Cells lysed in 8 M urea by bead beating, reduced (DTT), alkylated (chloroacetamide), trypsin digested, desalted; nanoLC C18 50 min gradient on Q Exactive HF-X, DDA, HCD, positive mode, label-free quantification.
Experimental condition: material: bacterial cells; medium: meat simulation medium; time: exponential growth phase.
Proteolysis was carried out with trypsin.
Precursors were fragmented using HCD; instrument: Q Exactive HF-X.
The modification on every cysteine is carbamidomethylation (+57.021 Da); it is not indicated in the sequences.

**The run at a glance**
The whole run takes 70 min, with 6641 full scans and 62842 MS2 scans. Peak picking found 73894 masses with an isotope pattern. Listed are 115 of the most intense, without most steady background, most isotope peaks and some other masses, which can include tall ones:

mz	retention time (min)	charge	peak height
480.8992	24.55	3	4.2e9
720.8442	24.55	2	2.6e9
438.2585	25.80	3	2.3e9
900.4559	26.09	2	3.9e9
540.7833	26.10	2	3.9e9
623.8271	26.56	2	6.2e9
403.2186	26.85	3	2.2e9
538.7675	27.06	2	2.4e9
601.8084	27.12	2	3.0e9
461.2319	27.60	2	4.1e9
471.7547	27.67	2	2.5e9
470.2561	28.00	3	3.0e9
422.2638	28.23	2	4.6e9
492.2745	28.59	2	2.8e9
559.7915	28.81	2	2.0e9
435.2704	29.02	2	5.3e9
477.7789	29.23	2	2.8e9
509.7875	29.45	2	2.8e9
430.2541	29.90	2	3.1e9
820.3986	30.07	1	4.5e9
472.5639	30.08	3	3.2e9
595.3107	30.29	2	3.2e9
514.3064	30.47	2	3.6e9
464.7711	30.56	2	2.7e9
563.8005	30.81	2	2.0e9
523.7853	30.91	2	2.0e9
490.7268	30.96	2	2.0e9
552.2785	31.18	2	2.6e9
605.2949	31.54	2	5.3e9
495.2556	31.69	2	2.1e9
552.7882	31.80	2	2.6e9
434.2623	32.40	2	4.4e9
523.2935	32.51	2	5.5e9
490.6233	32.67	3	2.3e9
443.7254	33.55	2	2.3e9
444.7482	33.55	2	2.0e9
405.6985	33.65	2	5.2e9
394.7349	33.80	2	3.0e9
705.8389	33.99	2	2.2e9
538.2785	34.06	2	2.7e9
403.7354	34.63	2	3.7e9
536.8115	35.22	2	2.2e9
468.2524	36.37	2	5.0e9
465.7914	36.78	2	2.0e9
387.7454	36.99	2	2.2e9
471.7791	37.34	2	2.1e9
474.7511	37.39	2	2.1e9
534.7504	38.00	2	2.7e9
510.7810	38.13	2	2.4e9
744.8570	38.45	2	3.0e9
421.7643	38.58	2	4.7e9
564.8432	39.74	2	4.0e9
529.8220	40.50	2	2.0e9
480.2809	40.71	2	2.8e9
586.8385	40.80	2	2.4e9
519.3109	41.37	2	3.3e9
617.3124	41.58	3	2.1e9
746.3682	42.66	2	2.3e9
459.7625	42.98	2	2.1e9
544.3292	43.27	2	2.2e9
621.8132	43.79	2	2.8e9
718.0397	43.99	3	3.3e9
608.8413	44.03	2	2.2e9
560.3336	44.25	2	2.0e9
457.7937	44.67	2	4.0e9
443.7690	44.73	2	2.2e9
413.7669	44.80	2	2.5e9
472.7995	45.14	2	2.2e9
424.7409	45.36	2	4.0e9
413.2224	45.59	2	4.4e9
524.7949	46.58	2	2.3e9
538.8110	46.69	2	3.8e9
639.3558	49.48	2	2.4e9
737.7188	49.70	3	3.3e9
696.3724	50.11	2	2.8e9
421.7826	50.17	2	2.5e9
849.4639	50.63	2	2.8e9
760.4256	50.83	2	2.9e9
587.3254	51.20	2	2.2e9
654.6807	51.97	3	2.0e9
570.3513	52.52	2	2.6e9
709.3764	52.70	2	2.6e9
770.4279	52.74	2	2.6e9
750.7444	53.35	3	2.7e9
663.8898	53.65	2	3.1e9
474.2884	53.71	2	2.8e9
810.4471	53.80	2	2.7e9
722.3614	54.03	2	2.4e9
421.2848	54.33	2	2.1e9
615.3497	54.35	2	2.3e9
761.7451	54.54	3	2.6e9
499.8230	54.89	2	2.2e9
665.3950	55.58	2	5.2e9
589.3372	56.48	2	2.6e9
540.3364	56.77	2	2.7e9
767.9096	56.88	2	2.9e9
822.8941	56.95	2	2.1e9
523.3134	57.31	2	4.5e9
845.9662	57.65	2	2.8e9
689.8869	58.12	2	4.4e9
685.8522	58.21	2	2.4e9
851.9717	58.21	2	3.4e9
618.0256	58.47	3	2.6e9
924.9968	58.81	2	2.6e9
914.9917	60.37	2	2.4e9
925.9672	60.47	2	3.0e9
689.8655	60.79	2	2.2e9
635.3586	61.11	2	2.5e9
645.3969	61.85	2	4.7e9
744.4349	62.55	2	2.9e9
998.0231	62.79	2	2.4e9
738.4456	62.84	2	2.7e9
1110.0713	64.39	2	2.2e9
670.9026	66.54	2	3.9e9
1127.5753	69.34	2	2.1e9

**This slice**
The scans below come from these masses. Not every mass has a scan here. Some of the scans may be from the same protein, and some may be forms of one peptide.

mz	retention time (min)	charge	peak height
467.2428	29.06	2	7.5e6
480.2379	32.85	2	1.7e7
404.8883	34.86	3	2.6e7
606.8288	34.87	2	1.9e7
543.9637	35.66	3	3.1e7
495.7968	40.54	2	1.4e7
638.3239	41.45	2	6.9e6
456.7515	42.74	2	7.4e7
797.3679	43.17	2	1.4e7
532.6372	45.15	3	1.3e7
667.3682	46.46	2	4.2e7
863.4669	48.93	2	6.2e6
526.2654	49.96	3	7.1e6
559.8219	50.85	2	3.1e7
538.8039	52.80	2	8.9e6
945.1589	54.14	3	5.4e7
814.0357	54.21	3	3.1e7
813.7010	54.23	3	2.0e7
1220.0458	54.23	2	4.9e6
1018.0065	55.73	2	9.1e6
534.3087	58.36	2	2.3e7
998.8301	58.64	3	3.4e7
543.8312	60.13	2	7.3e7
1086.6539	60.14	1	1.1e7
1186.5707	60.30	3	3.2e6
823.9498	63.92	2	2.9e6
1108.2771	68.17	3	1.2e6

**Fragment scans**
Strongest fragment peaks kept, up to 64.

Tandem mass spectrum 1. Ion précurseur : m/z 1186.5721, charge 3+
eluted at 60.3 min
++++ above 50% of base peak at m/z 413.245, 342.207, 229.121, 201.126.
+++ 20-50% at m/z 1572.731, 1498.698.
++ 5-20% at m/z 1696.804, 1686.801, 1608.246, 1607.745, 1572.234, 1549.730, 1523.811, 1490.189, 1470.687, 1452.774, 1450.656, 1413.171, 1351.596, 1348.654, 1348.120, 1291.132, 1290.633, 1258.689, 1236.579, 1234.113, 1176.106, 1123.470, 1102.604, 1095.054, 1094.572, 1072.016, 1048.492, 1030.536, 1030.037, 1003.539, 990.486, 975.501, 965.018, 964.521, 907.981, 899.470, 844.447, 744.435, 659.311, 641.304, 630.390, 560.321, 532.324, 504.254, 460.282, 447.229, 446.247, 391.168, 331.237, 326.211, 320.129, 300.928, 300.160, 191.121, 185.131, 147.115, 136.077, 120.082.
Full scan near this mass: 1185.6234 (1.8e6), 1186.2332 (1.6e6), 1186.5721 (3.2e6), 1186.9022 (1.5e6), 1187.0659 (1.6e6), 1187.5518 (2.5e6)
Candidates, best first: {"DIIAFGDEDNDYEMIQYAGHGVVMQNGIEALK as its M+2 isotope": 0.85, "DIIAFGDEDN(+0.98)DYEMIQYAGHGVVMQNGIEALK as its M+1 isotope": 0.10}
Deamidation and a 13C precursor both add about 1 Da.
Fragment ions (top candidate): imm(F) at 120.08 | imm(Y) at 136.08 | y1 at 147.12 | internal IA at 185.13 | a2 at 201.13 | b2 at 229.12 | internal GIE at 300.16 | internal FGD at 320.13 | y3 at 331.24 | b3 at 342.21 | internal AFGD at 391.17 | b4 at 413.25 | y4 at 460.28 | a5 at 532.32 | b5 at 560.32 | y6 at 630.39 | y7 at 744.44 | y17-17^2 at 899.47 | y17^2 at 907.98 | y18^2 at 964.52 | y18^2 13C at 965.02 | y9 at 1003.54 | y19^2 at 1030.04 | y19^2 13C at 1030.54 | y20^2 at 1094.57 | y10 at 1102.60 | y21^2 at 1176.11 | y12 at 1258.69 | y23^2 at 1290.63 | y23^2 13C at 1291.13 | y14 at 1452.77 | y27-17^2 at 1490.19 | y27^2 at 1498.70 | y15 at 1523.81 | y28^2 at 1572.23 | y28^2 13C at 1572.73 | y29^2 at 1607.75 | y29^2 13C at 1608.25

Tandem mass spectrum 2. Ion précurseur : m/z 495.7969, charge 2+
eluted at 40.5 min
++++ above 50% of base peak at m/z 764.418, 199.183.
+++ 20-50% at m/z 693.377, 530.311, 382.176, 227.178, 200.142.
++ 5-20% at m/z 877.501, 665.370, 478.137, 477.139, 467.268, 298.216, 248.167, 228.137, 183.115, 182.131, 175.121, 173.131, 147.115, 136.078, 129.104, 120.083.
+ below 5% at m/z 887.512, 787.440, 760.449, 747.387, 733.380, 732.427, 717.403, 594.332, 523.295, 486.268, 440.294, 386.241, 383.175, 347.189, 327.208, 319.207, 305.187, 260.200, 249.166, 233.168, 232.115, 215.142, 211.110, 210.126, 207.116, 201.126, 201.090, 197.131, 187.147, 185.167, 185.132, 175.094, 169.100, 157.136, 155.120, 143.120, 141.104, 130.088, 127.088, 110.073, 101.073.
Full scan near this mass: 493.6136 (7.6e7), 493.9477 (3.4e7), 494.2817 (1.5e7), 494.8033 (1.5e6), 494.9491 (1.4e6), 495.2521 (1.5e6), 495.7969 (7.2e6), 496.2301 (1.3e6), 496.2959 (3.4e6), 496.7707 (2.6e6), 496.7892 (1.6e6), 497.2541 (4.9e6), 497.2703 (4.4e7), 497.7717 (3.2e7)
Candidates, best first: {"ILAYGNAIR": 0.99}
Fragment ions: imm(Y) at 136.08 | internal LA-28 at 157.14 | y1 at 175.12 | internal LA at 185.13 | a2 at 199.18 | b2 at 227.18 | b3 at 298.22 | y6^2 at 347.19 | y5 at 530.31 | y6 at 693.38 | y7-17 at 747.39 | y7 at 764.42 | y8 at 877.50
Apparently also in the isolation window: NIVAAGFATK, 2+, precursor 496.29. Ions: y1 at 147.12 | b2 at 228.14 | b3 at 327.21 | y5 at 523.30 | y6 at 594.33 | y7 at 665.37

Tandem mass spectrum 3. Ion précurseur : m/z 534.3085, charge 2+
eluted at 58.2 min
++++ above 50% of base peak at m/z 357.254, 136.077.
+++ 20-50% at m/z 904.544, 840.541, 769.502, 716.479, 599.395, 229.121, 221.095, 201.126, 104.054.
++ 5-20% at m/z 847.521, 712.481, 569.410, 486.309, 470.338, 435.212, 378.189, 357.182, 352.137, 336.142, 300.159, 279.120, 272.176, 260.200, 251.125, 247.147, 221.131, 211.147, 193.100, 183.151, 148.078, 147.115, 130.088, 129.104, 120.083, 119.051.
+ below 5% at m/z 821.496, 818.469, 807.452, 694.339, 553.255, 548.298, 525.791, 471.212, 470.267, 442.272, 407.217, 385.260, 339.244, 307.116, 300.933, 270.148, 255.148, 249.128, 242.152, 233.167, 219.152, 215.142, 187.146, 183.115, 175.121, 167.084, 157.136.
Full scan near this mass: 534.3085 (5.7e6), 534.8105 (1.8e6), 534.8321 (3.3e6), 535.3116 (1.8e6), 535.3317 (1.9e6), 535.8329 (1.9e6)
Candidates, best first: {"YGMFVIPLK": 0.99}
Fragment ions: imm(M) at 104.05 | imm(F) at 120.08 | y1-18 at 129.10 | y1-17 at 130.09 | imm(Y) at 136.08 | y1 at 147.12 | internal IP-28 at 183.15 | a2 at 193.10 | internal IP at 211.15 | internal FV-28 at 219.15 | b2 at 221.10 | internal FV at 247.15 | internal MF-28 at 251.13 | y2 at 260.20 | internal MF at 279.12 | internal GMF at 336.14 | y3-18 at 339.24 | b3 at 352.14 | y3 at 357.25 | internal MFV at 378.19 | internal GMFV at 435.21 | y4 at 470.34 | precursor-17^2 at 525.79 | y5 at 569.41 | y6 at 716.48 | y7 at 847.52 | y8 at 904.54
Apparently also in the isolation window: DLAGILTIPR, 2+, precursor 534.83. Ions: y1 at 175.12 | b2 at 229.12 | y2 at 272.18 | b3 at 300.16 | b4 at 357.18 | y3 at 385.26 | b5 at 470.27 | y4 at 486.31 | y5 at 599.40 | y6 at 712.48 | y7 at 769.50 | y8 at 840.54

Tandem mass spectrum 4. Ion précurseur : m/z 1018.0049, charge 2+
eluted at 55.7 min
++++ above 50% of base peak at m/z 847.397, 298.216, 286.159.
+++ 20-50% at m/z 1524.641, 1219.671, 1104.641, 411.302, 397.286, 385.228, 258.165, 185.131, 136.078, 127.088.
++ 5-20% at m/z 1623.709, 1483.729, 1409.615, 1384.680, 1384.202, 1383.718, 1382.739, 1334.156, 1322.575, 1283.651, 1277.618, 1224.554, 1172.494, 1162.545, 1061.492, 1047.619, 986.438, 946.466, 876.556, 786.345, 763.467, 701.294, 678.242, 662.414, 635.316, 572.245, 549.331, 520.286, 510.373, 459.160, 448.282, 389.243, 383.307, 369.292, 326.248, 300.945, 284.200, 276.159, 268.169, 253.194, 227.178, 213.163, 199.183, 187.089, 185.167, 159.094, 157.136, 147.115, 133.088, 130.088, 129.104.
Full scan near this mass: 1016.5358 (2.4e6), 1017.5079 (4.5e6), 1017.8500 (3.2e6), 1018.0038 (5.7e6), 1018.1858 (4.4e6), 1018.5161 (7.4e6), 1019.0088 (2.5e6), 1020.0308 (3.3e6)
Candidates, best first: {"IALLVDSCTDVPDDMIEK as its M+1 isotope": 0.99}
Fragment ions: y1-18 at 129.10 | y1-17 at 130.09 | y1 at 147.12 | a2 at 157.14 | b2 at 185.13 | y2 at 276.16 | b3 at 298.22 | internal LLV at 326.25 | a4 at 383.31 | y3 at 389.24 | internal ALLV at 397.29 | b4 at 411.30 | internal PDDM at 459.16 | b5 at 510.37 | y4 at 520.29 | internal PDDMI at 572.25 | y5 at 635.32 | internal PDDMIE at 701.29 | y7 at 847.40 | y8 at 946.47 | y9 at 1061.49 | y10 at 1162.55 | y11 at 1322.58 | y12 at 1409.62 | y13 at 1524.64 | y14 at 1623.71

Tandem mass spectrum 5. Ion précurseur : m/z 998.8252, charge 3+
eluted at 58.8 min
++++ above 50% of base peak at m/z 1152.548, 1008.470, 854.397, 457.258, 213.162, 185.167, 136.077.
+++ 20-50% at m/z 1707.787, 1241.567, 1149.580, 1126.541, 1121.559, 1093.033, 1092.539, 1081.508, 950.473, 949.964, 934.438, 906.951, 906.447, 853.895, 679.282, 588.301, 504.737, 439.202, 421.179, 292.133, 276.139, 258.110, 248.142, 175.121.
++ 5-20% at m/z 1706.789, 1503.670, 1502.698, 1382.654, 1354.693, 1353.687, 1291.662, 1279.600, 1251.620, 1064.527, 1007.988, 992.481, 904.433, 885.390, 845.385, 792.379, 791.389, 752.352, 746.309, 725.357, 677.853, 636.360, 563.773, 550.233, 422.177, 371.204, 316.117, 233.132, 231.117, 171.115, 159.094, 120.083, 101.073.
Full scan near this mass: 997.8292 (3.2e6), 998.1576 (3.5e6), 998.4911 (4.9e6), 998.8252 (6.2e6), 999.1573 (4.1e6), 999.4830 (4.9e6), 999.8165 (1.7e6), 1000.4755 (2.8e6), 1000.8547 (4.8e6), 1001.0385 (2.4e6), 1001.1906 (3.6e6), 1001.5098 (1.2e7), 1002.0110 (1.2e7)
Candidates, best first: {"QFYQELGLDSPIVNFN(+0.98)GALCHMPANR as its M+2 isotope": 0.90}
Fragment ions: a1 at 101.07 | imm(F) at 120.08 | imm(Y) at 136.08 | y1 at 175.12 | a2 at 248.14 | b2 at 276.14 | internal YQE at 421.18 | b3-17 at 422.18 | b3 at 439.20 | y4 at 457.26 | b4-17 at 550.23 | y10^2 at 563.77 | y5 at 588.30 | b5-17 at 679.28 | y6 at 725.36 | b6-18 at 791.39 | y7 at 885.39 | y16^2 at 906.45 | y16^2 13C at 906.95 | y17^2 at 949.96 | y17^2 13C at 950.47 | precursor-17^3 at 992.48 | y20^2 at 1092.54 | y20^2 13C at 1093.03 | y10 at 1126.54 | y11 at 1241.57 | y13 at 1502.70

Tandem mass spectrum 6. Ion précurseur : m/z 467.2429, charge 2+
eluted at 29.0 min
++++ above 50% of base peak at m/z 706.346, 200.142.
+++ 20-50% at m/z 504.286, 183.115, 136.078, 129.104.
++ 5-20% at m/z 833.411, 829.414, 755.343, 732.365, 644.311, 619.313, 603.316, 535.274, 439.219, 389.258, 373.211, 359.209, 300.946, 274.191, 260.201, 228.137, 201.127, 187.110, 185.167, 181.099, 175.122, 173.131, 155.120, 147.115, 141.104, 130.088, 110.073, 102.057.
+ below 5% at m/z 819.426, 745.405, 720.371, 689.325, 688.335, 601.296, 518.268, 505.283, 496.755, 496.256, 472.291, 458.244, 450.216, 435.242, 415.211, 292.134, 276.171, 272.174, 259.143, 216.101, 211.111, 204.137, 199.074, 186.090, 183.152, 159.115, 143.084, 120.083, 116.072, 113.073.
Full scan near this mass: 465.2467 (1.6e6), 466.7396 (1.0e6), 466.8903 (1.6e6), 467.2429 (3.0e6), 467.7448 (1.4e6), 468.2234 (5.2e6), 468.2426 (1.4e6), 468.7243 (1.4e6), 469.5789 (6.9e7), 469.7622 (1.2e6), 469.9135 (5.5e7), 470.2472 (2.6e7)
Candidates, best first: {"NISN(+0.98)DITR": 0.99}
Fragment ions: internal IS-28 at 173.13 | y1 at 175.12 | internal IS-18 at 183.12 | a2 at 200.14 | internal IS at 201.13 | b2-17 at 211.11 | b2 at 228.14 | y2-17 at 259.14 | y2 at 276.17 | y3 at 389.26 | y4 at 504.29 | y5-18 at 601.30 | y5 at 619.31 | y6-18 at 688.34 | y6-17 at 689.33 | y6 at 706.35 | y7 at 819.43

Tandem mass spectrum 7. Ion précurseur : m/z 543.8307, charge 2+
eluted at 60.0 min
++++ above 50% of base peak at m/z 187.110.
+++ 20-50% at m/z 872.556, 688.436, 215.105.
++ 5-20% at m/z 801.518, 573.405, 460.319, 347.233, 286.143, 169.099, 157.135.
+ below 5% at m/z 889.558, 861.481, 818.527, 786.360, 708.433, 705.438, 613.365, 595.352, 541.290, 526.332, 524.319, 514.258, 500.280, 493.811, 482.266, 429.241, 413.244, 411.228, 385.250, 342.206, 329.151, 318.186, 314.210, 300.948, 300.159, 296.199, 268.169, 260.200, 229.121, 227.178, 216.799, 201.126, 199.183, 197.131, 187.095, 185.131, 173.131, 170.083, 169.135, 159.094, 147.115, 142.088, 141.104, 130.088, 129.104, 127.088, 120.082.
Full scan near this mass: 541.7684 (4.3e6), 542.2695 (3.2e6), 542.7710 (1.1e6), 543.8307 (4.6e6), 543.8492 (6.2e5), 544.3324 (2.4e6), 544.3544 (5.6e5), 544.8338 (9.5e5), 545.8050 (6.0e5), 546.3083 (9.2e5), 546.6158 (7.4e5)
Candidates, best first: {"DVALDILSLK": 0.99}
Fragment ions: y1-18 at 129.10 | y1-17 at 130.09 | y1 at 147.12 | internal AL-28 at 157.14 | internal LS-28 at 173.13 | internal AL at 185.13 | a2 at 187.11 | internal IL-28 at 199.18 | internal LS at 201.13 | b2 at 215.11 | internal IL at 227.18 | internal LD at 229.12 | y2 at 260.20 | b3 at 286.14 | internal ILS-18 at 296.20 | internal ALD at 300.16 | internal ILS at 314.21 | internal LDI at 342.21 | y3 at 347.23 | internal ALDI at 413.24 | internal DILS at 429.24 | y4 at 460.32 | b5 at 514.26 | y5 at 573.41 | y6 at 688.44 | y7 at 801.52 | y8 at 872.56

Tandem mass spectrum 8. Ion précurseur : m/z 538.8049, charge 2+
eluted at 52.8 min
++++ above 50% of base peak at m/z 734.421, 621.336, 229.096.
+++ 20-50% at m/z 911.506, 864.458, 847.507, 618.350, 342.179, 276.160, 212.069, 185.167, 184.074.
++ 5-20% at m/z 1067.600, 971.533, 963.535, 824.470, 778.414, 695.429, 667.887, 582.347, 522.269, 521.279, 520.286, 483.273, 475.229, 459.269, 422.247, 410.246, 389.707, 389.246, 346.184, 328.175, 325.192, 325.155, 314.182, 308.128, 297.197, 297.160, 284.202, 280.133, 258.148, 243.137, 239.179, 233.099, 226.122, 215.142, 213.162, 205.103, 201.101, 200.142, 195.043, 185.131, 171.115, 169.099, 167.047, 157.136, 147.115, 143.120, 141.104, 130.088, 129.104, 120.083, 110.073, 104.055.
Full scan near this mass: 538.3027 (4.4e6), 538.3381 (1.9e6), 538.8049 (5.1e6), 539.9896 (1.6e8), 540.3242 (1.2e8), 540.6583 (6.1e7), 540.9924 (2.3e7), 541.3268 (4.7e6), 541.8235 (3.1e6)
Candidates, best first: {"NNILTMIEK as its M+1 isotope": 0.99}
Fragment ions: imm(M) at 104.06 | y1-18 at 129.10 | y1-17 at 130.09 | y1 at 147.12 | a2 at 201.10 | internal TM-28 at 205.10 | b2-17 at 212.07 | internal LT at 215.14 | b2 at 229.10 | internal TM at 233.10 | internal IE at 243.14 | y2-18 at 258.15 | y2 at 276.16 | b3-17 at 325.16 | internal LTM-18 at 328.18 | b3 at 342.18 | internal LTM at 346.18 | y3 at 389.25 | internal ILTM at 459.27 | internal TMIE at 475.23 | y4 at 520.29 | y5 at 621.34 | y6 at 734.42 | y7 at 847.51

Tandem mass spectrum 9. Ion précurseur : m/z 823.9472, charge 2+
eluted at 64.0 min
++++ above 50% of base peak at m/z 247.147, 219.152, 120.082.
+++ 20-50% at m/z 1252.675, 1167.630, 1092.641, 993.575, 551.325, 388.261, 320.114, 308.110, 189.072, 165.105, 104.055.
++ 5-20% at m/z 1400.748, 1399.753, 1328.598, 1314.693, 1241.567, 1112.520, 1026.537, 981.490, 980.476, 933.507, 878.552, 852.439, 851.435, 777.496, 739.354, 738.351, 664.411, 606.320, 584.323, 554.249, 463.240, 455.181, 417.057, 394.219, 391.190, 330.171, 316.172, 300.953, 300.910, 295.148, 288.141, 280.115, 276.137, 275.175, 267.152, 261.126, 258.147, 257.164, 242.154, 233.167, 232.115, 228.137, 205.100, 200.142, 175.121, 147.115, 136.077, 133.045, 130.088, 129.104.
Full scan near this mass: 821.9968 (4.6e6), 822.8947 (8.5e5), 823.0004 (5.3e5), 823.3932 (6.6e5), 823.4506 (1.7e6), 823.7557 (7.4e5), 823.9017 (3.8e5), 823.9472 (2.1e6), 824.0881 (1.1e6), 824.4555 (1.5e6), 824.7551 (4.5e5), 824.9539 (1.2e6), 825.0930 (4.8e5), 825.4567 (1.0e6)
Candidates, best first: {"VFFCVDTLLYLQK as its M+1 isotope": 0.99}
Fragment ions: imm(F) at 120.08 | y1-18 at 129.10 | y1-17 at 130.09 | imm(C(cam)) at 133.05 | imm(Y) at 136.08 | y1 at 147.12 | a2 at 219.15 | internal LQ at 242.15 | b2 at 247.15 | y2-18 at 257.16 | y2-17 at 258.15 | internal FF-28 at 267.15 | y2 at 275.18 | internal FC-28 at 280.12 | internal FF at 295.15 | internal FC at 308.11 | internal DTL at 330.17 | y3 at 388.26 | b3 at 394.22 | internal FFC at 455.18 | y4 at 551.33 | b4 at 554.25 | y5 at 664.41 | y6 at 777.50 | y7 at 878.55 | y8 at 993.58 | y9 at 1092.64 | y10 at 1252.68 | y11 at 1399.75 | y11 13C at 1400.75

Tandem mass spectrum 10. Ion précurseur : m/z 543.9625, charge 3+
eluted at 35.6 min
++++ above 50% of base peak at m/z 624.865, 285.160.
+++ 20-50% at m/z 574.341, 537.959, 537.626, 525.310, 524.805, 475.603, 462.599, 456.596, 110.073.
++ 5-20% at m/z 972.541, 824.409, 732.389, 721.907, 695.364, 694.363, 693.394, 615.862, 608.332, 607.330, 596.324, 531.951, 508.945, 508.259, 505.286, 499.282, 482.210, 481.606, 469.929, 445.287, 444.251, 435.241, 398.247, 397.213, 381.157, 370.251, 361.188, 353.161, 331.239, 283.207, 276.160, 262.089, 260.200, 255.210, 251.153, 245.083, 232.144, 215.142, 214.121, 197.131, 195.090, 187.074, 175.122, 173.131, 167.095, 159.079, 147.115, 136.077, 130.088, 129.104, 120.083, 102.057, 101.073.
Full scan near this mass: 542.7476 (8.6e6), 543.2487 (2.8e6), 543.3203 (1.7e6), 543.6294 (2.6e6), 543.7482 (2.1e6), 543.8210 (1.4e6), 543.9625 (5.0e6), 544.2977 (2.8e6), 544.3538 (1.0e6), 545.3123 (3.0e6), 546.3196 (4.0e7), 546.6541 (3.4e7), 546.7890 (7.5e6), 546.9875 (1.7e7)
Candidates, best first: {"DAGHTVSIVTGRPYR as its M+1 isotope": 0.99}
Fragment ions: imm(H) at 110.07 | imm(Y) at 136.08 | a2 at 159.08 | y1 at 175.12 | b2 at 187.07 | a4 at 353.16 | b4 at 381.16 | y3 at 435.24 | y12^3 at 462.60 | y13^3 at 481.61 | b5 at 482.21 | y14^3 at 505.29 | y9^2 at 524.81 | y9^2 13C at 525.31 | precursor-18^3 at 537.63 | precursor-17^3 at 537.96 | y10^2 at 574.34 | y11-18^2 at 615.86 | y11^2 at 624.87 | y12^2 at 693.39 | y13^2 at 721.91 | y6-17 at 732.39

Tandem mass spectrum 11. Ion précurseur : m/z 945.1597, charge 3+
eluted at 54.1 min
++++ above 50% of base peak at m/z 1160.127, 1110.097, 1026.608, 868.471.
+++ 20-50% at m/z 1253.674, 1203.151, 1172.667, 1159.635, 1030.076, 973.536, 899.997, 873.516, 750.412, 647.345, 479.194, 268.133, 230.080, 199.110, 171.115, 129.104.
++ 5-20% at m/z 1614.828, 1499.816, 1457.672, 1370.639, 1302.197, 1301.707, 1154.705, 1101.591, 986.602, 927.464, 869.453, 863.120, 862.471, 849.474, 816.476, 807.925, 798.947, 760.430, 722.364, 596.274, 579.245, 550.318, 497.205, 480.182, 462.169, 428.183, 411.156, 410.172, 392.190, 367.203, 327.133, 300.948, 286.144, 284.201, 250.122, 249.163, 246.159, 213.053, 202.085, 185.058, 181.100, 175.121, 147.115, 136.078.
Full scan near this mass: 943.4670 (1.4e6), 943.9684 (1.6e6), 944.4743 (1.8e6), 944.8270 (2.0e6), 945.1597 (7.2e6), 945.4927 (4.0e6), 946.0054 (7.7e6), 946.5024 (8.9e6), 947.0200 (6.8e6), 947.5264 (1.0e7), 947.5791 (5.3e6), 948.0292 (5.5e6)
Candidates, best first: {"DNPTSVCLFTTAENQKPITNELIAR as its M+1 isotope": 0.99}
Fragment ions: internal PT-28 at 171.12 | y1 at 175.12 | internal PT-18 at 181.10 | internal PT at 199.11 | a2 at 202.09 | b2-17 at 213.05 | b2 at 230.08 | y2 at 246.16 | internal PTS-18 at 268.13 | internal PTS at 286.14 | b3 at 327.13 | b4-18 at 410.17 | b4-17 at 411.16 | b4 at 428.18 | b5-18 at 497.21 | b6-18 at 596.27 | y14^2 at 798.95 | y7 at 816.48 | y15^2 at 849.47 | y23^3 at 868.47 | y16^2 at 900.00 | y17^2 at 973.54 | y9 at 1026.61 | y18^2 at 1030.08 | y19-17^2 at 1101.59 | y19^2 at 1110.10 | y10 at 1154.71 | y20^2 at 1159.64 | y20^2 13C at 1160.13 | y21^2 at 1203.15 | y22^2 at 1253.67 | y23^2 at 1302.20

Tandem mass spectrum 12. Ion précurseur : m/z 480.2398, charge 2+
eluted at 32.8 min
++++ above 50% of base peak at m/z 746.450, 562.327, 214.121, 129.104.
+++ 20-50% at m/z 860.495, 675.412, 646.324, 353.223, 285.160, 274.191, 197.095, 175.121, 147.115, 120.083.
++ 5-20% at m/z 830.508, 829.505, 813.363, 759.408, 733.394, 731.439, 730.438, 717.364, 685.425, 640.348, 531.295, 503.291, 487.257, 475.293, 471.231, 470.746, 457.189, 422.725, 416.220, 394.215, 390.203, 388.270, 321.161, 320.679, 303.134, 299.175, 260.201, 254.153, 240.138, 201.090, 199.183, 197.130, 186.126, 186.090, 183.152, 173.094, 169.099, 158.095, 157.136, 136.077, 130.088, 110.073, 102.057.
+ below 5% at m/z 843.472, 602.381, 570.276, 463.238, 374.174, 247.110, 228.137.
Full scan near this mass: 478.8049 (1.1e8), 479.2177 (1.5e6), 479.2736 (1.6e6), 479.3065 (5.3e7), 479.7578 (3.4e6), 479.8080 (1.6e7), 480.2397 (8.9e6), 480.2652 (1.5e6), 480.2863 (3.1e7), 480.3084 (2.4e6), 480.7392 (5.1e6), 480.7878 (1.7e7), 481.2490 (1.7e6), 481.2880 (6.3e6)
Candidates, best first: {"DGFHLNEK": 0.99}
Fragment ions: imm(E) at 102.06 | imm(H) at 110.07 | imm(F) at 120.08 | y1-18 at 129.10 | y1-17 at 130.09 | y1 at 147.12 | y5^2 at 320.68 | y3 at 390.20 | y6^2 at 394.22 | y7^2 at 422.73 | b4 at 457.19 | precursor-18^2 at 471.23 | y4 at 503.29 | b5 at 570.28 | y5 at 640.35 | b7 at 813.36
Apparently also in the isolation window: VNAISSGAIK, 2+, precursor 480.29. Ions: b2 at 214.12 | y2 at 260.20 | b3 at 285.16 | y5 at 475.29 | y6 at 562.33 | y7 at 675.41 | y8 at 746.45 | y9 at 860.50

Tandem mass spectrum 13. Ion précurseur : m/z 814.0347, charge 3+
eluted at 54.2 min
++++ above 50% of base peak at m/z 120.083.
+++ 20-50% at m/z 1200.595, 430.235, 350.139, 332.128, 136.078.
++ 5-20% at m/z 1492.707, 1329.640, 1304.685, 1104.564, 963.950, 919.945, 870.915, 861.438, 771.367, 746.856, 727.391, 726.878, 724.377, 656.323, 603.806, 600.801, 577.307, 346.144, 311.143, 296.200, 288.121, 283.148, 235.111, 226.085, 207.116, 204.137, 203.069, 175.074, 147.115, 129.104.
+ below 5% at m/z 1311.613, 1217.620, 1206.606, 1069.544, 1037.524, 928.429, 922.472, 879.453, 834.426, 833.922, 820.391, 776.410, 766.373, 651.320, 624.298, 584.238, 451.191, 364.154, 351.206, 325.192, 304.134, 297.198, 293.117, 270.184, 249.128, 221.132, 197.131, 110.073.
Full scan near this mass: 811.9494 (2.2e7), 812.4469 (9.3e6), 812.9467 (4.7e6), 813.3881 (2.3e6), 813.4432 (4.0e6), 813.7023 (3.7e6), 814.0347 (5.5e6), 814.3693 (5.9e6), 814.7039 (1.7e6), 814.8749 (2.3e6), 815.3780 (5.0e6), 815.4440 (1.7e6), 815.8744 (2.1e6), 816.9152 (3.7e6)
Candidates, best first: {"DSFYADTFYEPNQHFFPEGK as its M+1 isotope": 0.99}
Fragment ions: imm(H) at 110.07 | imm(F) at 120.08 | y1-18 at 129.10 | imm(Y) at 136.08 | y1 at 147.12 | a2 at 175.07 | b2 at 203.07 | y2 at 204.14 | internal SF-28 at 207.12 | internal TF-28 at 221.13 | internal SF at 235.11 | internal TF at 249.13 | internal FY-28 at 283.15 | internal ADT at 288.12 | internal YE at 293.12 | internal FY at 311.14 | b3-18 at 332.13 | internal DTF-18 at 346.14 | b3 at 350.14 | internal DTF at 364.15 | y4 at 430.24 | internal YADT at 451.19 | y5 at 577.31 | b5 at 584.24 | y10^2 at 600.80 | internal PNQHF at 624.30 | y11-18^2 at 656.32 | y6 at 724.38 | y12^2 at 746.86 | internal PNQHFF at 771.37 | y13^2 at 820.39 | y7 at 861.44 | y14^2 at 870.92 | y15^2 at 928.43 | y16^2 at 963.95 | y10 at 1200.60 | y11 at 1329.64 | y12 at 1492.71

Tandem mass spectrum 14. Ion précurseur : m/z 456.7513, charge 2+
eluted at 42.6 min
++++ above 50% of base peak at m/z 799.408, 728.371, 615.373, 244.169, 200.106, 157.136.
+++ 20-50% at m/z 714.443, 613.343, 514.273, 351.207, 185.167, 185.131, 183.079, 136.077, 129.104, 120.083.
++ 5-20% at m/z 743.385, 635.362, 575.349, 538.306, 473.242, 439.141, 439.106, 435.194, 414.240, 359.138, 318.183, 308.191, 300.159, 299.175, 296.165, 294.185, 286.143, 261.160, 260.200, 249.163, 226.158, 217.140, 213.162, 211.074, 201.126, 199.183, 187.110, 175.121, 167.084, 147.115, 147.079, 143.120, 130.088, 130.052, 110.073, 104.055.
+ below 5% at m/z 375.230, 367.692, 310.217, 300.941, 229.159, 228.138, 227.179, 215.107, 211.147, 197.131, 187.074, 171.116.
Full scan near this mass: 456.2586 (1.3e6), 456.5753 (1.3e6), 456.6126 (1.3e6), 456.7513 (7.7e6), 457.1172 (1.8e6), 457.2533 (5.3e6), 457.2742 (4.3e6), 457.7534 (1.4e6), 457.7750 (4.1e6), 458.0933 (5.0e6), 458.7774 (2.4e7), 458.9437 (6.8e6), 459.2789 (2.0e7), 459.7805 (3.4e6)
Candidates, best first: {"IADVYGFK": 0.99}
Fragment ions: imm(F) at 120.08 | y1-18 at 129.10 | y1-17 at 130.09 | imm(Y) at 136.08 | y1 at 147.12 | a2 at 157.14 | b2 at 185.13 | internal AD at 187.07 | internal DV-28 at 187.11 | internal DV at 215.11 | internal ADV at 286.14 | y2 at 294.19 | b3 at 300.16 | y3 at 351.21 | internal DVYG at 435.19 | y4 at 514.27 | y5 at 613.34 | y6 at 728.37 | y7 at 799.41

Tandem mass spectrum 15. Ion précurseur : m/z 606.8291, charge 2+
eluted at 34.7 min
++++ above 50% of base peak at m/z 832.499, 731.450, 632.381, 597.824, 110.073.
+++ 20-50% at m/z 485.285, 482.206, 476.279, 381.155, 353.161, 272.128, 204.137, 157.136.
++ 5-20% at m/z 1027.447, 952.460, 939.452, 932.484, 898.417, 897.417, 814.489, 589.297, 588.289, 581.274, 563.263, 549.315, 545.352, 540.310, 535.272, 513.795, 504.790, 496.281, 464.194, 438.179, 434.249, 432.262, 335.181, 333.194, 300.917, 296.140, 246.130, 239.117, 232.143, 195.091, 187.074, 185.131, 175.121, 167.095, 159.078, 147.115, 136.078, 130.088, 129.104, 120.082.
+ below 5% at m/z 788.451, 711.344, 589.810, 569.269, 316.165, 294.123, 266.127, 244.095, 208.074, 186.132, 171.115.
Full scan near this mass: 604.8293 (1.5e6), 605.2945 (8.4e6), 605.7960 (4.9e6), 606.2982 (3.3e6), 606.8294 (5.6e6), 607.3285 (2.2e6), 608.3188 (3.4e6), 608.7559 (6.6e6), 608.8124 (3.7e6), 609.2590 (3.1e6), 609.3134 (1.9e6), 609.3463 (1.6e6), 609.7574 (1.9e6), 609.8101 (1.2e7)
Candidates, best first: {"DAGHTVSIVTGR": 0.99}
Fragment ions: imm(H) at 110.07 | a2 at 159.08 | internal GH-28 at 167.10 | y1 at 175.12 | b2 at 187.07 | internal GH at 195.09 | y2 at 232.14 | internal HT at 239.12 | b3 at 244.10 | internal AGH at 266.13 | internal GHT at 296.14 | y3-17 at 316.17 | y3 at 333.19 | a4 at 353.16 | b4 at 381.16 | y4 at 432.26 | b5-18 at 464.19 | y9-18^2 at 476.28 | b5 at 482.21 | y9^2 at 485.29 | y10-18^2 at 504.79 | y10^2 at 513.80 | y11-18^2 at 540.31 | y5 at 545.35 | y11^2 at 549.32 | b6-18 at 563.26 | b6 at 581.27 | precursor-18^2 at 597.82 | y6 at 632.38 | y7 at 731.45 | y8-18 at 814.49 | y8 at 832.50

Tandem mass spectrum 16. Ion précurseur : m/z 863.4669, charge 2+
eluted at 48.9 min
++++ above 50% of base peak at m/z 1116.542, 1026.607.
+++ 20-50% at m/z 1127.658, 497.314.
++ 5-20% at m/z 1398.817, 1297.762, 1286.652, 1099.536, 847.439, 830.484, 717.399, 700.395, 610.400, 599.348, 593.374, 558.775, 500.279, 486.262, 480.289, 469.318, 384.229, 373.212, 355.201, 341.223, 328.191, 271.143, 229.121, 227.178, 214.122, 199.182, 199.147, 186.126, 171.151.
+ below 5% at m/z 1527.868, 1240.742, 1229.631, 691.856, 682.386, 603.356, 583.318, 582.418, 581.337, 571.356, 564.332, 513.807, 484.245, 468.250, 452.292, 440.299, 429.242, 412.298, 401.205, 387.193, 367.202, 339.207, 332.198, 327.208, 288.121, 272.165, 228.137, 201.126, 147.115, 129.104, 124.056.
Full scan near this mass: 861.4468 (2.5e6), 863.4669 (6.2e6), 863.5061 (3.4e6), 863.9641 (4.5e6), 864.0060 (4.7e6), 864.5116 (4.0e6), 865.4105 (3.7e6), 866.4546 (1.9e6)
Candidates, best first: {"IINVGIPGDTTNGGLER": 0.90}
Fragment ions: a2 at 199.18 | b2 at 227.18 | internal GGL at 228.14 | internal NVG at 271.14 | internal INV at 327.21 | b3 at 341.22 | internal INVG at 384.23 | a5 at 469.32 | b5-17 at 480.29 | b5 at 497.31 | y11^2 at 558.78 | b6-17 at 593.37 | b6 at 610.40 | y8 at 847.44 | y11 at 1116.54 | y12 at 1229.63 | y13 at 1286.65
Apparently also in the isolation window: VVETGITPVINTGIANK, 2+, precursor 863.51. Ions: y1 at 147.12 | b2 at 199.15 | b3 at 328.19 | y3 at 332.20 | b4 at 429.24 | b5 at 486.26 | b6 at 599.35 | y6 at 603.36 | b7 at 700.40 | y7 at 717.40 | y8 at 830.48 | y10 at 1026.61 | y11 at 1127.66 | y12 at 1240.74 | y13 at 1297.76 | y14 at 1398.82

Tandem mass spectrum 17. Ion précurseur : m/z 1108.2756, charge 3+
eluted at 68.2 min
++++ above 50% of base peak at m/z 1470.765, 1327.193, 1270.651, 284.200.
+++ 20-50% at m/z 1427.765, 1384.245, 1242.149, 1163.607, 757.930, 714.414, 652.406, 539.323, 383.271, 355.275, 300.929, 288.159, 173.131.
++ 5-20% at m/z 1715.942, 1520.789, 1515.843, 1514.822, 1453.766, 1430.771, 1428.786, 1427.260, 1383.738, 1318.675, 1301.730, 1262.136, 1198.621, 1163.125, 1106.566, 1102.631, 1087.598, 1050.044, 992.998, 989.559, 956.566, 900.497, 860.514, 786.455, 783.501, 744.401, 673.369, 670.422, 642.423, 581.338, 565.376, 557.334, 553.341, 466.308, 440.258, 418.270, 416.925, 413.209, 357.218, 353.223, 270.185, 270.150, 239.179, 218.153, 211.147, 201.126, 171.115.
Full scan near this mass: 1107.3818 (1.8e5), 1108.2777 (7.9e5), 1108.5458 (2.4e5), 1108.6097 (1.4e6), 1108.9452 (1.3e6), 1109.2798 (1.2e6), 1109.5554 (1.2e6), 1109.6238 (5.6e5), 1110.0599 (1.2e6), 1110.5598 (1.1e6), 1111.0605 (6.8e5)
Candidates, best first: {"IGLVSSILGSALNLRPIISCNEDGVYYTVAK": 0.99}
Fragment ions: b2 at 171.12 | y2-17 at 201.13 | internal PI at 211.15 | y2 at 218.15 | internal SSI-18 at 270.15 | internal GLV at 270.19 | b3 at 284.20 | internal SSI at 288.16 | a4 at 355.28 | internal GLVS at 357.22 | b4 at 383.27 | y4 at 418.27 | b6-18 at 539.32 | b6 at 557.33 | y5 at 581.34 | a7 at 642.42 | b7-18 at 652.41 | b7 at 670.42 | y6 at 744.40 | b8 at 783.50 | y8 at 900.50 | y17^2 at 993.00 | y19^2 at 1106.57 | y20^2 at 1163.13 | y21^2 at 1198.62 | y22^2 at 1242.15 | y23-17^2 at 1262.14 | y23^2 at 1270.65 | y24-17^2 at 1318.68 | y24^2 at 1327.19 | y25^2 at 1383.74 | y25^2 13C at 1384.25 | y26^2 at 1427.26 | y26^2 13C at 1427.77 | y27^2 at 1470.77

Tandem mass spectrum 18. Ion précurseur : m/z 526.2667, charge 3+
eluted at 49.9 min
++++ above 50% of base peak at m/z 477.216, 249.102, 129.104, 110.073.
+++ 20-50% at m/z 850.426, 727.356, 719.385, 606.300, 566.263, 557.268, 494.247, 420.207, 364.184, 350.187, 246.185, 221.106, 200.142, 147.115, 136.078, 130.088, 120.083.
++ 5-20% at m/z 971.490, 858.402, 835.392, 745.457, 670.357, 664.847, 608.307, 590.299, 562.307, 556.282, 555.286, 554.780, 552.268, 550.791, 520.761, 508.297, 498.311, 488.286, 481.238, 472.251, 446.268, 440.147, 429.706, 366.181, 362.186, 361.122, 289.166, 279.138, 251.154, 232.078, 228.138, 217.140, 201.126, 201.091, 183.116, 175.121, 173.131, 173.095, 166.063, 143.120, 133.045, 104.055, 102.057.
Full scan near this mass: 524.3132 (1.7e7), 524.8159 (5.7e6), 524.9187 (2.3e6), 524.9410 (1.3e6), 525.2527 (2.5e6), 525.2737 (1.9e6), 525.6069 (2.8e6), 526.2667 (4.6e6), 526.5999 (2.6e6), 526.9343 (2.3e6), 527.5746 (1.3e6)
Candidates, best first: {"(-17.03)-QHIDIHMICAEVK": 0.99}
Fragment ions: imm(E) at 102.06 | imm(M) at 104.06 | imm(H) at 110.07 | y1-18 at 129.10 | y1-17 at 130.09 | imm(C(cam)) at 133.05 | y1 at 147.12 | internal AE-28 at 173.10 | internal AE at 201.09 | a2 at 221.11 | b2-17 at 232.08 | y2 at 246.19 | b2 at 249.10 | internal HI at 251.15 | internal CAE at 361.12 | b3 at 362.19 | b6^2 at 364.18 | internal HID at 366.18 | b7^2 at 429.71 | y4 at 446.27 | b4 at 477.22 | y8^2 at 494.25 | y9^2 at 550.79 | a5 at 562.31 | b9^2 at 566.26 | b5 at 590.30 | y5 at 606.30 | y10^2 at 608.31 | y11^2 at 664.85 | y6 at 719.39 | b6 at 727.36 | y7 at 850.43 | b7 at 858.40 | b8 at 971.49

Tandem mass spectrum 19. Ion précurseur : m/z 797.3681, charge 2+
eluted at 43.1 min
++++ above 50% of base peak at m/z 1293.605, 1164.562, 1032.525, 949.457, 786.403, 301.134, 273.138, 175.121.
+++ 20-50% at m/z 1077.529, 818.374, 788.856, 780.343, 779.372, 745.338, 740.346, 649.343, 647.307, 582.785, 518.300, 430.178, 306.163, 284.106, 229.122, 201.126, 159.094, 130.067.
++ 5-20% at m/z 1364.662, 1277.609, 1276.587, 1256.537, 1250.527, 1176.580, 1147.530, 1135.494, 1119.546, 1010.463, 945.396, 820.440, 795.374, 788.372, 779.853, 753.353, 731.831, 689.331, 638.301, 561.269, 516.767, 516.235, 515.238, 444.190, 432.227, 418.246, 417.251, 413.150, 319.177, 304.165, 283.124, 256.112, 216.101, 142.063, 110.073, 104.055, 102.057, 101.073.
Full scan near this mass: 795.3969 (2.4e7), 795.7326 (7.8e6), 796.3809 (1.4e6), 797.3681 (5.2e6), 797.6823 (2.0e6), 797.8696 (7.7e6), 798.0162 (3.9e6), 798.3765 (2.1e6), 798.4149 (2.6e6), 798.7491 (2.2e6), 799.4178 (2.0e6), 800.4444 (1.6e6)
Candidates, best first: {"NWESQYHMTLER": 0.99}
Fragment ions: imm(Q) at 101.07 | imm(E) at 102.06 | imm(M) at 104.06 | imm(H) at 110.07 | imm(W) at 159.09 | y1 at 175.12 | internal SQ at 216.10 | a2 at 273.14 | b2-18 at 283.12 | b2-17 at 284.11 | b2 at 301.13 | y2 at 304.17 | b3-17 at 413.15 | y3 at 417.25 | b3 at 430.18 | y4 at 518.30 | y9^2 at 582.79 | y10-18^2 at 638.30 | y10^2 at 647.31 | y5 at 649.34 | y11-17^2 at 731.83 | y11^2 at 740.35 | y6 at 786.40 | precursor-18^2 at 788.37 | precursor-17^2 at 788.86 | b7 at 945.40 | y8 at 1077.53 | y9-17 at 1147.53 | y9 at 1164.56 | y10-17 at 1276.59 | y10 at 1293.61
Apparently also in the isolation window: IGETHEGASQMDWMEQEQER, 3+, precursor 797.68. Ions: y3 at 432.23 | y4 at 561.27 | y5 at 689.33 | b8 at 795.37 | y6 at 818.37 | b10 at 1010.46 | y8 at 1135.49 | y9 at 1250.53 | b12 at 1256.54

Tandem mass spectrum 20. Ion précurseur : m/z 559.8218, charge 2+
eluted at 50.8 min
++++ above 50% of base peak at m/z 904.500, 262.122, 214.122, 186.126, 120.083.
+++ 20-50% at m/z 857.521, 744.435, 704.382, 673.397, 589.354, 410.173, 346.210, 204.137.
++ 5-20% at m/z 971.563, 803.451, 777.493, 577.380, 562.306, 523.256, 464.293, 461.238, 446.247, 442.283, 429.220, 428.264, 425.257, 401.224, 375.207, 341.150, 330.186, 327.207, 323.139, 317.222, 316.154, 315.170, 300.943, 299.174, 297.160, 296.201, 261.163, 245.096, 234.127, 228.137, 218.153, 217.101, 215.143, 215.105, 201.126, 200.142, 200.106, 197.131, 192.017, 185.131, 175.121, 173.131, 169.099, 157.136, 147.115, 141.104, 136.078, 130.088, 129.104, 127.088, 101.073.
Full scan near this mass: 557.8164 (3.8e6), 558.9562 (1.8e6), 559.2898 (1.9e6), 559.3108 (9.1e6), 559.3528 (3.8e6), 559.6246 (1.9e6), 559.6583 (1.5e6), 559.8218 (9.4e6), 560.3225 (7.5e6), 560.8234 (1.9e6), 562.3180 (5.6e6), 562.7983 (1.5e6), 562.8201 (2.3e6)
Candidates, best first: {"FNLAIVDGAAK": 0.99}
Fragment ions: imm(F) at 120.08 | y1-18 at 129.10 | y1-17 at 130.09 | y1 at 147.12 | internal GAA at 200.11 | y2-18 at 200.14 | y2-17 at 201.13 | y2 at 218.15 | a2 at 234.13 | b2-17 at 245.10 | b2 at 262.12 | internal NLA at 299.17 | y4 at 346.21 | b3 at 375.21 | b4-17 at 429.22 | b4 at 446.25 | y5 at 461.24 | y7 at 673.40 | y8 at 744.44 | y9 at 857.52 | y10 at 971.56
Apparently also in the isolation window: NVTVDFPLGR, 2+, precursor 559.31. Ions: y1 at 175.12 | b2 at 214.12 | b3 at 315.17 | y4 at 442.28 | y5 at 589.35 | y6 at 704.38 | y7 at 803.45 | y8 at 904.50

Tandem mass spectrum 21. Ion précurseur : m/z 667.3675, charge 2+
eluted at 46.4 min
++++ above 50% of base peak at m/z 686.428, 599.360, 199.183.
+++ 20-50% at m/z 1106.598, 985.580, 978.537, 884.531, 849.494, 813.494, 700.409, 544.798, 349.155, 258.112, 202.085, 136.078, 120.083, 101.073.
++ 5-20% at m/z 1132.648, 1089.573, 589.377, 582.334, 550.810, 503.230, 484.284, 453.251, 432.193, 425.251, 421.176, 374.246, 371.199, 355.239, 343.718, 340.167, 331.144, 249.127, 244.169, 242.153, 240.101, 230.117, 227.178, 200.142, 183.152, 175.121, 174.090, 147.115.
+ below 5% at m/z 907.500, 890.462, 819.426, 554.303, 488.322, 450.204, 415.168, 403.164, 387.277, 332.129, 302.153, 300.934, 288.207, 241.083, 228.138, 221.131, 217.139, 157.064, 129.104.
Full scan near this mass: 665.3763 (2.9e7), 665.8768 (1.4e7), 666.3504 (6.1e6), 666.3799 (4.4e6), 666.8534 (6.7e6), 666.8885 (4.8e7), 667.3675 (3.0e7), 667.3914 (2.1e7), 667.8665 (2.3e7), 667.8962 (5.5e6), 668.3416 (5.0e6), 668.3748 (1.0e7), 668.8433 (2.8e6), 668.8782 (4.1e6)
Candidates, best first: {"NSFTALTPQNLK": 0.99}
Fragment ions: imm(Q) at 101.07 | imm(F) at 120.08 | y1-18 at 129.10 | y1 at 147.12 | a2 at 174.09 | b2 at 202.09 | b3-18 at 331.14 | b3-17 at 332.13 | internal PQN at 340.17 | b3 at 349.16 | y3 at 374.25 | b4-18 at 432.19 | b4 at 450.20 | internal PQNL at 453.25 | y9-18^2 at 484.28 | b5-18 at 503.23 | y5-17 at 582.33 | y5 at 599.36 | y6 at 700.41 | y7 at 813.49 | y8 at 884.53 | y9 at 985.58 | y10 at 1132.65
Apparently also in the isolation window: LIQEYPTTVLR, 2+, precursor 666.89. Ions: y1 at 175.12 | b2 at 227.18 | y2 at 288.21 | b3 at 355.24 | y3 at 387.28 | y4 at 488.32 | y5 at 589.38 | y6 at 686.43 | y7 at 849.49 | y8 at 978.54 | y9 at 1106.60

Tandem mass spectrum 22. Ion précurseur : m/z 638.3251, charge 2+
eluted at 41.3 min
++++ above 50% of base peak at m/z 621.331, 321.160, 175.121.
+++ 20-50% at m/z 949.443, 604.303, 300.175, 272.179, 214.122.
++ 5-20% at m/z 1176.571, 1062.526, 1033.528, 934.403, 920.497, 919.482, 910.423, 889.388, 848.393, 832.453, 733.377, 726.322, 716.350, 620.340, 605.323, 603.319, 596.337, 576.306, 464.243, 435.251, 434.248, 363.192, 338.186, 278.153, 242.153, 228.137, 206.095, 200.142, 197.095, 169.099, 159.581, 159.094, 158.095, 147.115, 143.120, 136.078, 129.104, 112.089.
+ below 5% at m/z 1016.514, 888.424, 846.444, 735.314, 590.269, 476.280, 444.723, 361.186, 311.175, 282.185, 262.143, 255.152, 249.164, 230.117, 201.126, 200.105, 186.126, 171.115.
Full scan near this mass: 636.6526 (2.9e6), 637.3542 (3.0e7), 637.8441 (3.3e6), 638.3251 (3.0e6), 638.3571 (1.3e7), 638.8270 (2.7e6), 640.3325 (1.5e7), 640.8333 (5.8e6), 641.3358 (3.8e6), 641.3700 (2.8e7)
Candidates, best first: none found

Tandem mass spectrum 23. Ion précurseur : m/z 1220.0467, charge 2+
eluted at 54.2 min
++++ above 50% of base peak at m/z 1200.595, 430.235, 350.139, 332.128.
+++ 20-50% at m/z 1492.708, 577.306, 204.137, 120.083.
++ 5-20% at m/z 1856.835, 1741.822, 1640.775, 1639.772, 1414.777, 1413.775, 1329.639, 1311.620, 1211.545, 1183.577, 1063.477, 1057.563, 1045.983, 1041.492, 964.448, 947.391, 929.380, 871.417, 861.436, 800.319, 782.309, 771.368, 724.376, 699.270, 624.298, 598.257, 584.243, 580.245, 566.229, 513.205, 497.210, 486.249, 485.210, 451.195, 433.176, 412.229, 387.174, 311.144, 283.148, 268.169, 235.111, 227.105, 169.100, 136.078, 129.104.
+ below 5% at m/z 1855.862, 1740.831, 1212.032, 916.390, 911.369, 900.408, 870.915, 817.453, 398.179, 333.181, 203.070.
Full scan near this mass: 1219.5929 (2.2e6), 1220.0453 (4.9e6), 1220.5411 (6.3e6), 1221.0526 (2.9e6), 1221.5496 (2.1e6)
Candidates, best first: {"DSFYADTFYEPNQHFFPEGK": 0.99}
Fragment ions: imm(F) at 120.08 | y1-18 at 129.10 | imm(Y) at 136.08 | b2 at 203.07 | y2 at 204.14 | internal EP at 227.11 | internal SF at 235.11 | internal FY-28 at 283.15 | internal FY at 311.14 | b3-18 at 332.13 | y3 at 333.18 | b3 at 350.14 | internal SFY at 398.18 | y4-18 at 412.23 | y4 at 430.24 | a4 at 485.21 | internal FYAD at 497.21 | b4 at 513.21 | b5-18 at 566.23 | y5 at 577.31 | b5 at 584.24 | internal PNQHF at 624.30 | b6 at 699.27 | y6 at 724.38 | internal PNQHFF at 771.37 | b7-18 at 782.31 | b7 at 800.32 | y7 at 861.44 | y14^2 at 870.92 | y14^2 13C at 871.42 | b8-18 at 929.38 | b8 at 947.39 | y10-17 at 1183.58 | y10 at 1200.60 | precursor-17^2 at 1211.55 | y11-18 at 1311.62 | y11 at 1329.64 | y12 at 1492.71 | y13 at 1639.77 | y13 13C at 1640.78 | y14 at 1740.83 | y14 13C at 1741.82 | y15 at 1855.86

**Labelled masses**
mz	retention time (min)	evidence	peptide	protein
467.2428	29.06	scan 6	NISN(+0.98)DITR	Cof-type HAD-IIB family hydrolase (A0AAW9K3S6)
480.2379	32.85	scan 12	DGFHLNEK	GDSL-type esterase/lipase family protein (A0AAW9JQN1)
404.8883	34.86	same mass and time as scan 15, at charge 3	DAGHTVSIVTGR	Cof-type HAD-IIB family hydrolase (A0AAW9K3S6)
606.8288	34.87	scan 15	DAGHTVSIVTGR	Cof-type HAD-IIB family hydrolase (A0AAW9K3S6)
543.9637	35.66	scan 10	DAGHTVSIVTGRPYR as its M+1 isotope	Cof-type HAD-IIB family hydrolase (A0AAW9K3S6)
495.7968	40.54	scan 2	ILAYGNAIR	GDSL-type esterase/lipase family protein (A0AAW9JQN1)
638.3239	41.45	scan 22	not assigned	-
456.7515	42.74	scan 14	IADVYGFK	Cof-type HAD-IIB family hydrolase (A0AAW9K3S6)
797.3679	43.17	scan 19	NWESQYHMTLER	Cof-type HAD-IIB family hydrolase (A0AAW9K3S6)
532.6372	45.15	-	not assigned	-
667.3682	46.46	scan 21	NSFTALTPQNLK	Cof-type HAD-IIB family hydrolase (A0AAW9K3S6)
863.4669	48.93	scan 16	IINVGIPGDTTNGGLER	GDSL-type esterase/lipase family protein (A0AAW9JQN1)
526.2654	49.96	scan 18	(-17.03)-QHIDIHMICAEVK	Cof-type HAD-IIB family hydrolase (A0AAW9K3S6)
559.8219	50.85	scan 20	FNLAIVDGAAK	DegV family protein (A0AAW9K2K2)
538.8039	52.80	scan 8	NNILTMIEK as its M+1 isotope	GDSL-type esterase/lipase family protein (A0AAW9JQN1)
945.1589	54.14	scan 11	DNPTSVCLFTTAENQKPITNELIAR as its M+1 isotope	Cof-type HAD-IIB family hydrolase (A0AAW9K3S6)
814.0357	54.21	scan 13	DSFYADTFYEPNQHFFPEGK as its M+1 isotope	Cof-type HAD-IIB family hydrolase (A0AAW9K3S6)
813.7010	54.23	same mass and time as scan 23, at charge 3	DSFYADTFYEPNQHFFPEGK	Cof-type HAD-IIB family hydrolase (A0AAW9K3S6)
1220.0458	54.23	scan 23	DSFYADTFYEPNQHFFPEGK	Cof-type HAD-IIB family hydrolase (A0AAW9K3S6)
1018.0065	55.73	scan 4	IALLVDSCTDVPDDMIEK as its M+1 isotope	DegV family protein (A0AAW9K2K2)
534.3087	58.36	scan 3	YGMFVIPLK	DegV family protein (A0AAW9K2K2)
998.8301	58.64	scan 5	QFYQELGLDSPIVNFN(+0.98)GALCHMPANR as its M+2 isotope	Cof-type HAD-IIB family hydrolase (A0AAW9K3S6)
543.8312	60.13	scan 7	DVALDILSLK	Cof-type HAD-IIB family hydrolase (A0AAW9K3S6)
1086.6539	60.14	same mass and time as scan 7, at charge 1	DVALDILSLK	Cof-type HAD-IIB family hydrolase (A0AAW9K3S6)
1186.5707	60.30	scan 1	DIIAFGDEDNDYEMIQYAGHGVVMQNGIEALK as its M+2 isotope	Cof-type HAD-IIB family hydrolase (A0AAW9K3S6)
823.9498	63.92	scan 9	VFFCVDTLLYLQK as its M+1 isotope	DegV family protein (A0AAW9K2K2)
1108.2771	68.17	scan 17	IGLVSSILGSALNLRPIISCNEDGVYYTVAK	DegV family protein (A0AAW9K2K2)

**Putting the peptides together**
- Scans 1, 5, 6, 7, 10, 11, 13, 14, 15, 18, 19, 21 and 23: 12 peptides of Cof-type HAD-IIB family hydrolase (RAK27_17355, A0AAW9K3S6). These scans cover residues 34-48, 52-169, 202-209 and 212-251 of its 270 residues.
- Scans 2, 8, 12 and 16: 4 peptides of GDSL-type esterase/lipase family protein (RAK27_09935, A0AAW9JQN1). These scans cover residues 38-54, 89-97, 125-133 and 163-170 of its 185 residues.
- Scans 3, 4, 9, 17 and 20: 5 peptides of DegV family protein (RAK27_07630, A0AAW9K2K2). These scans cover residues 6-32, 158-170, 174-204 and 229-239 of its 285 residues.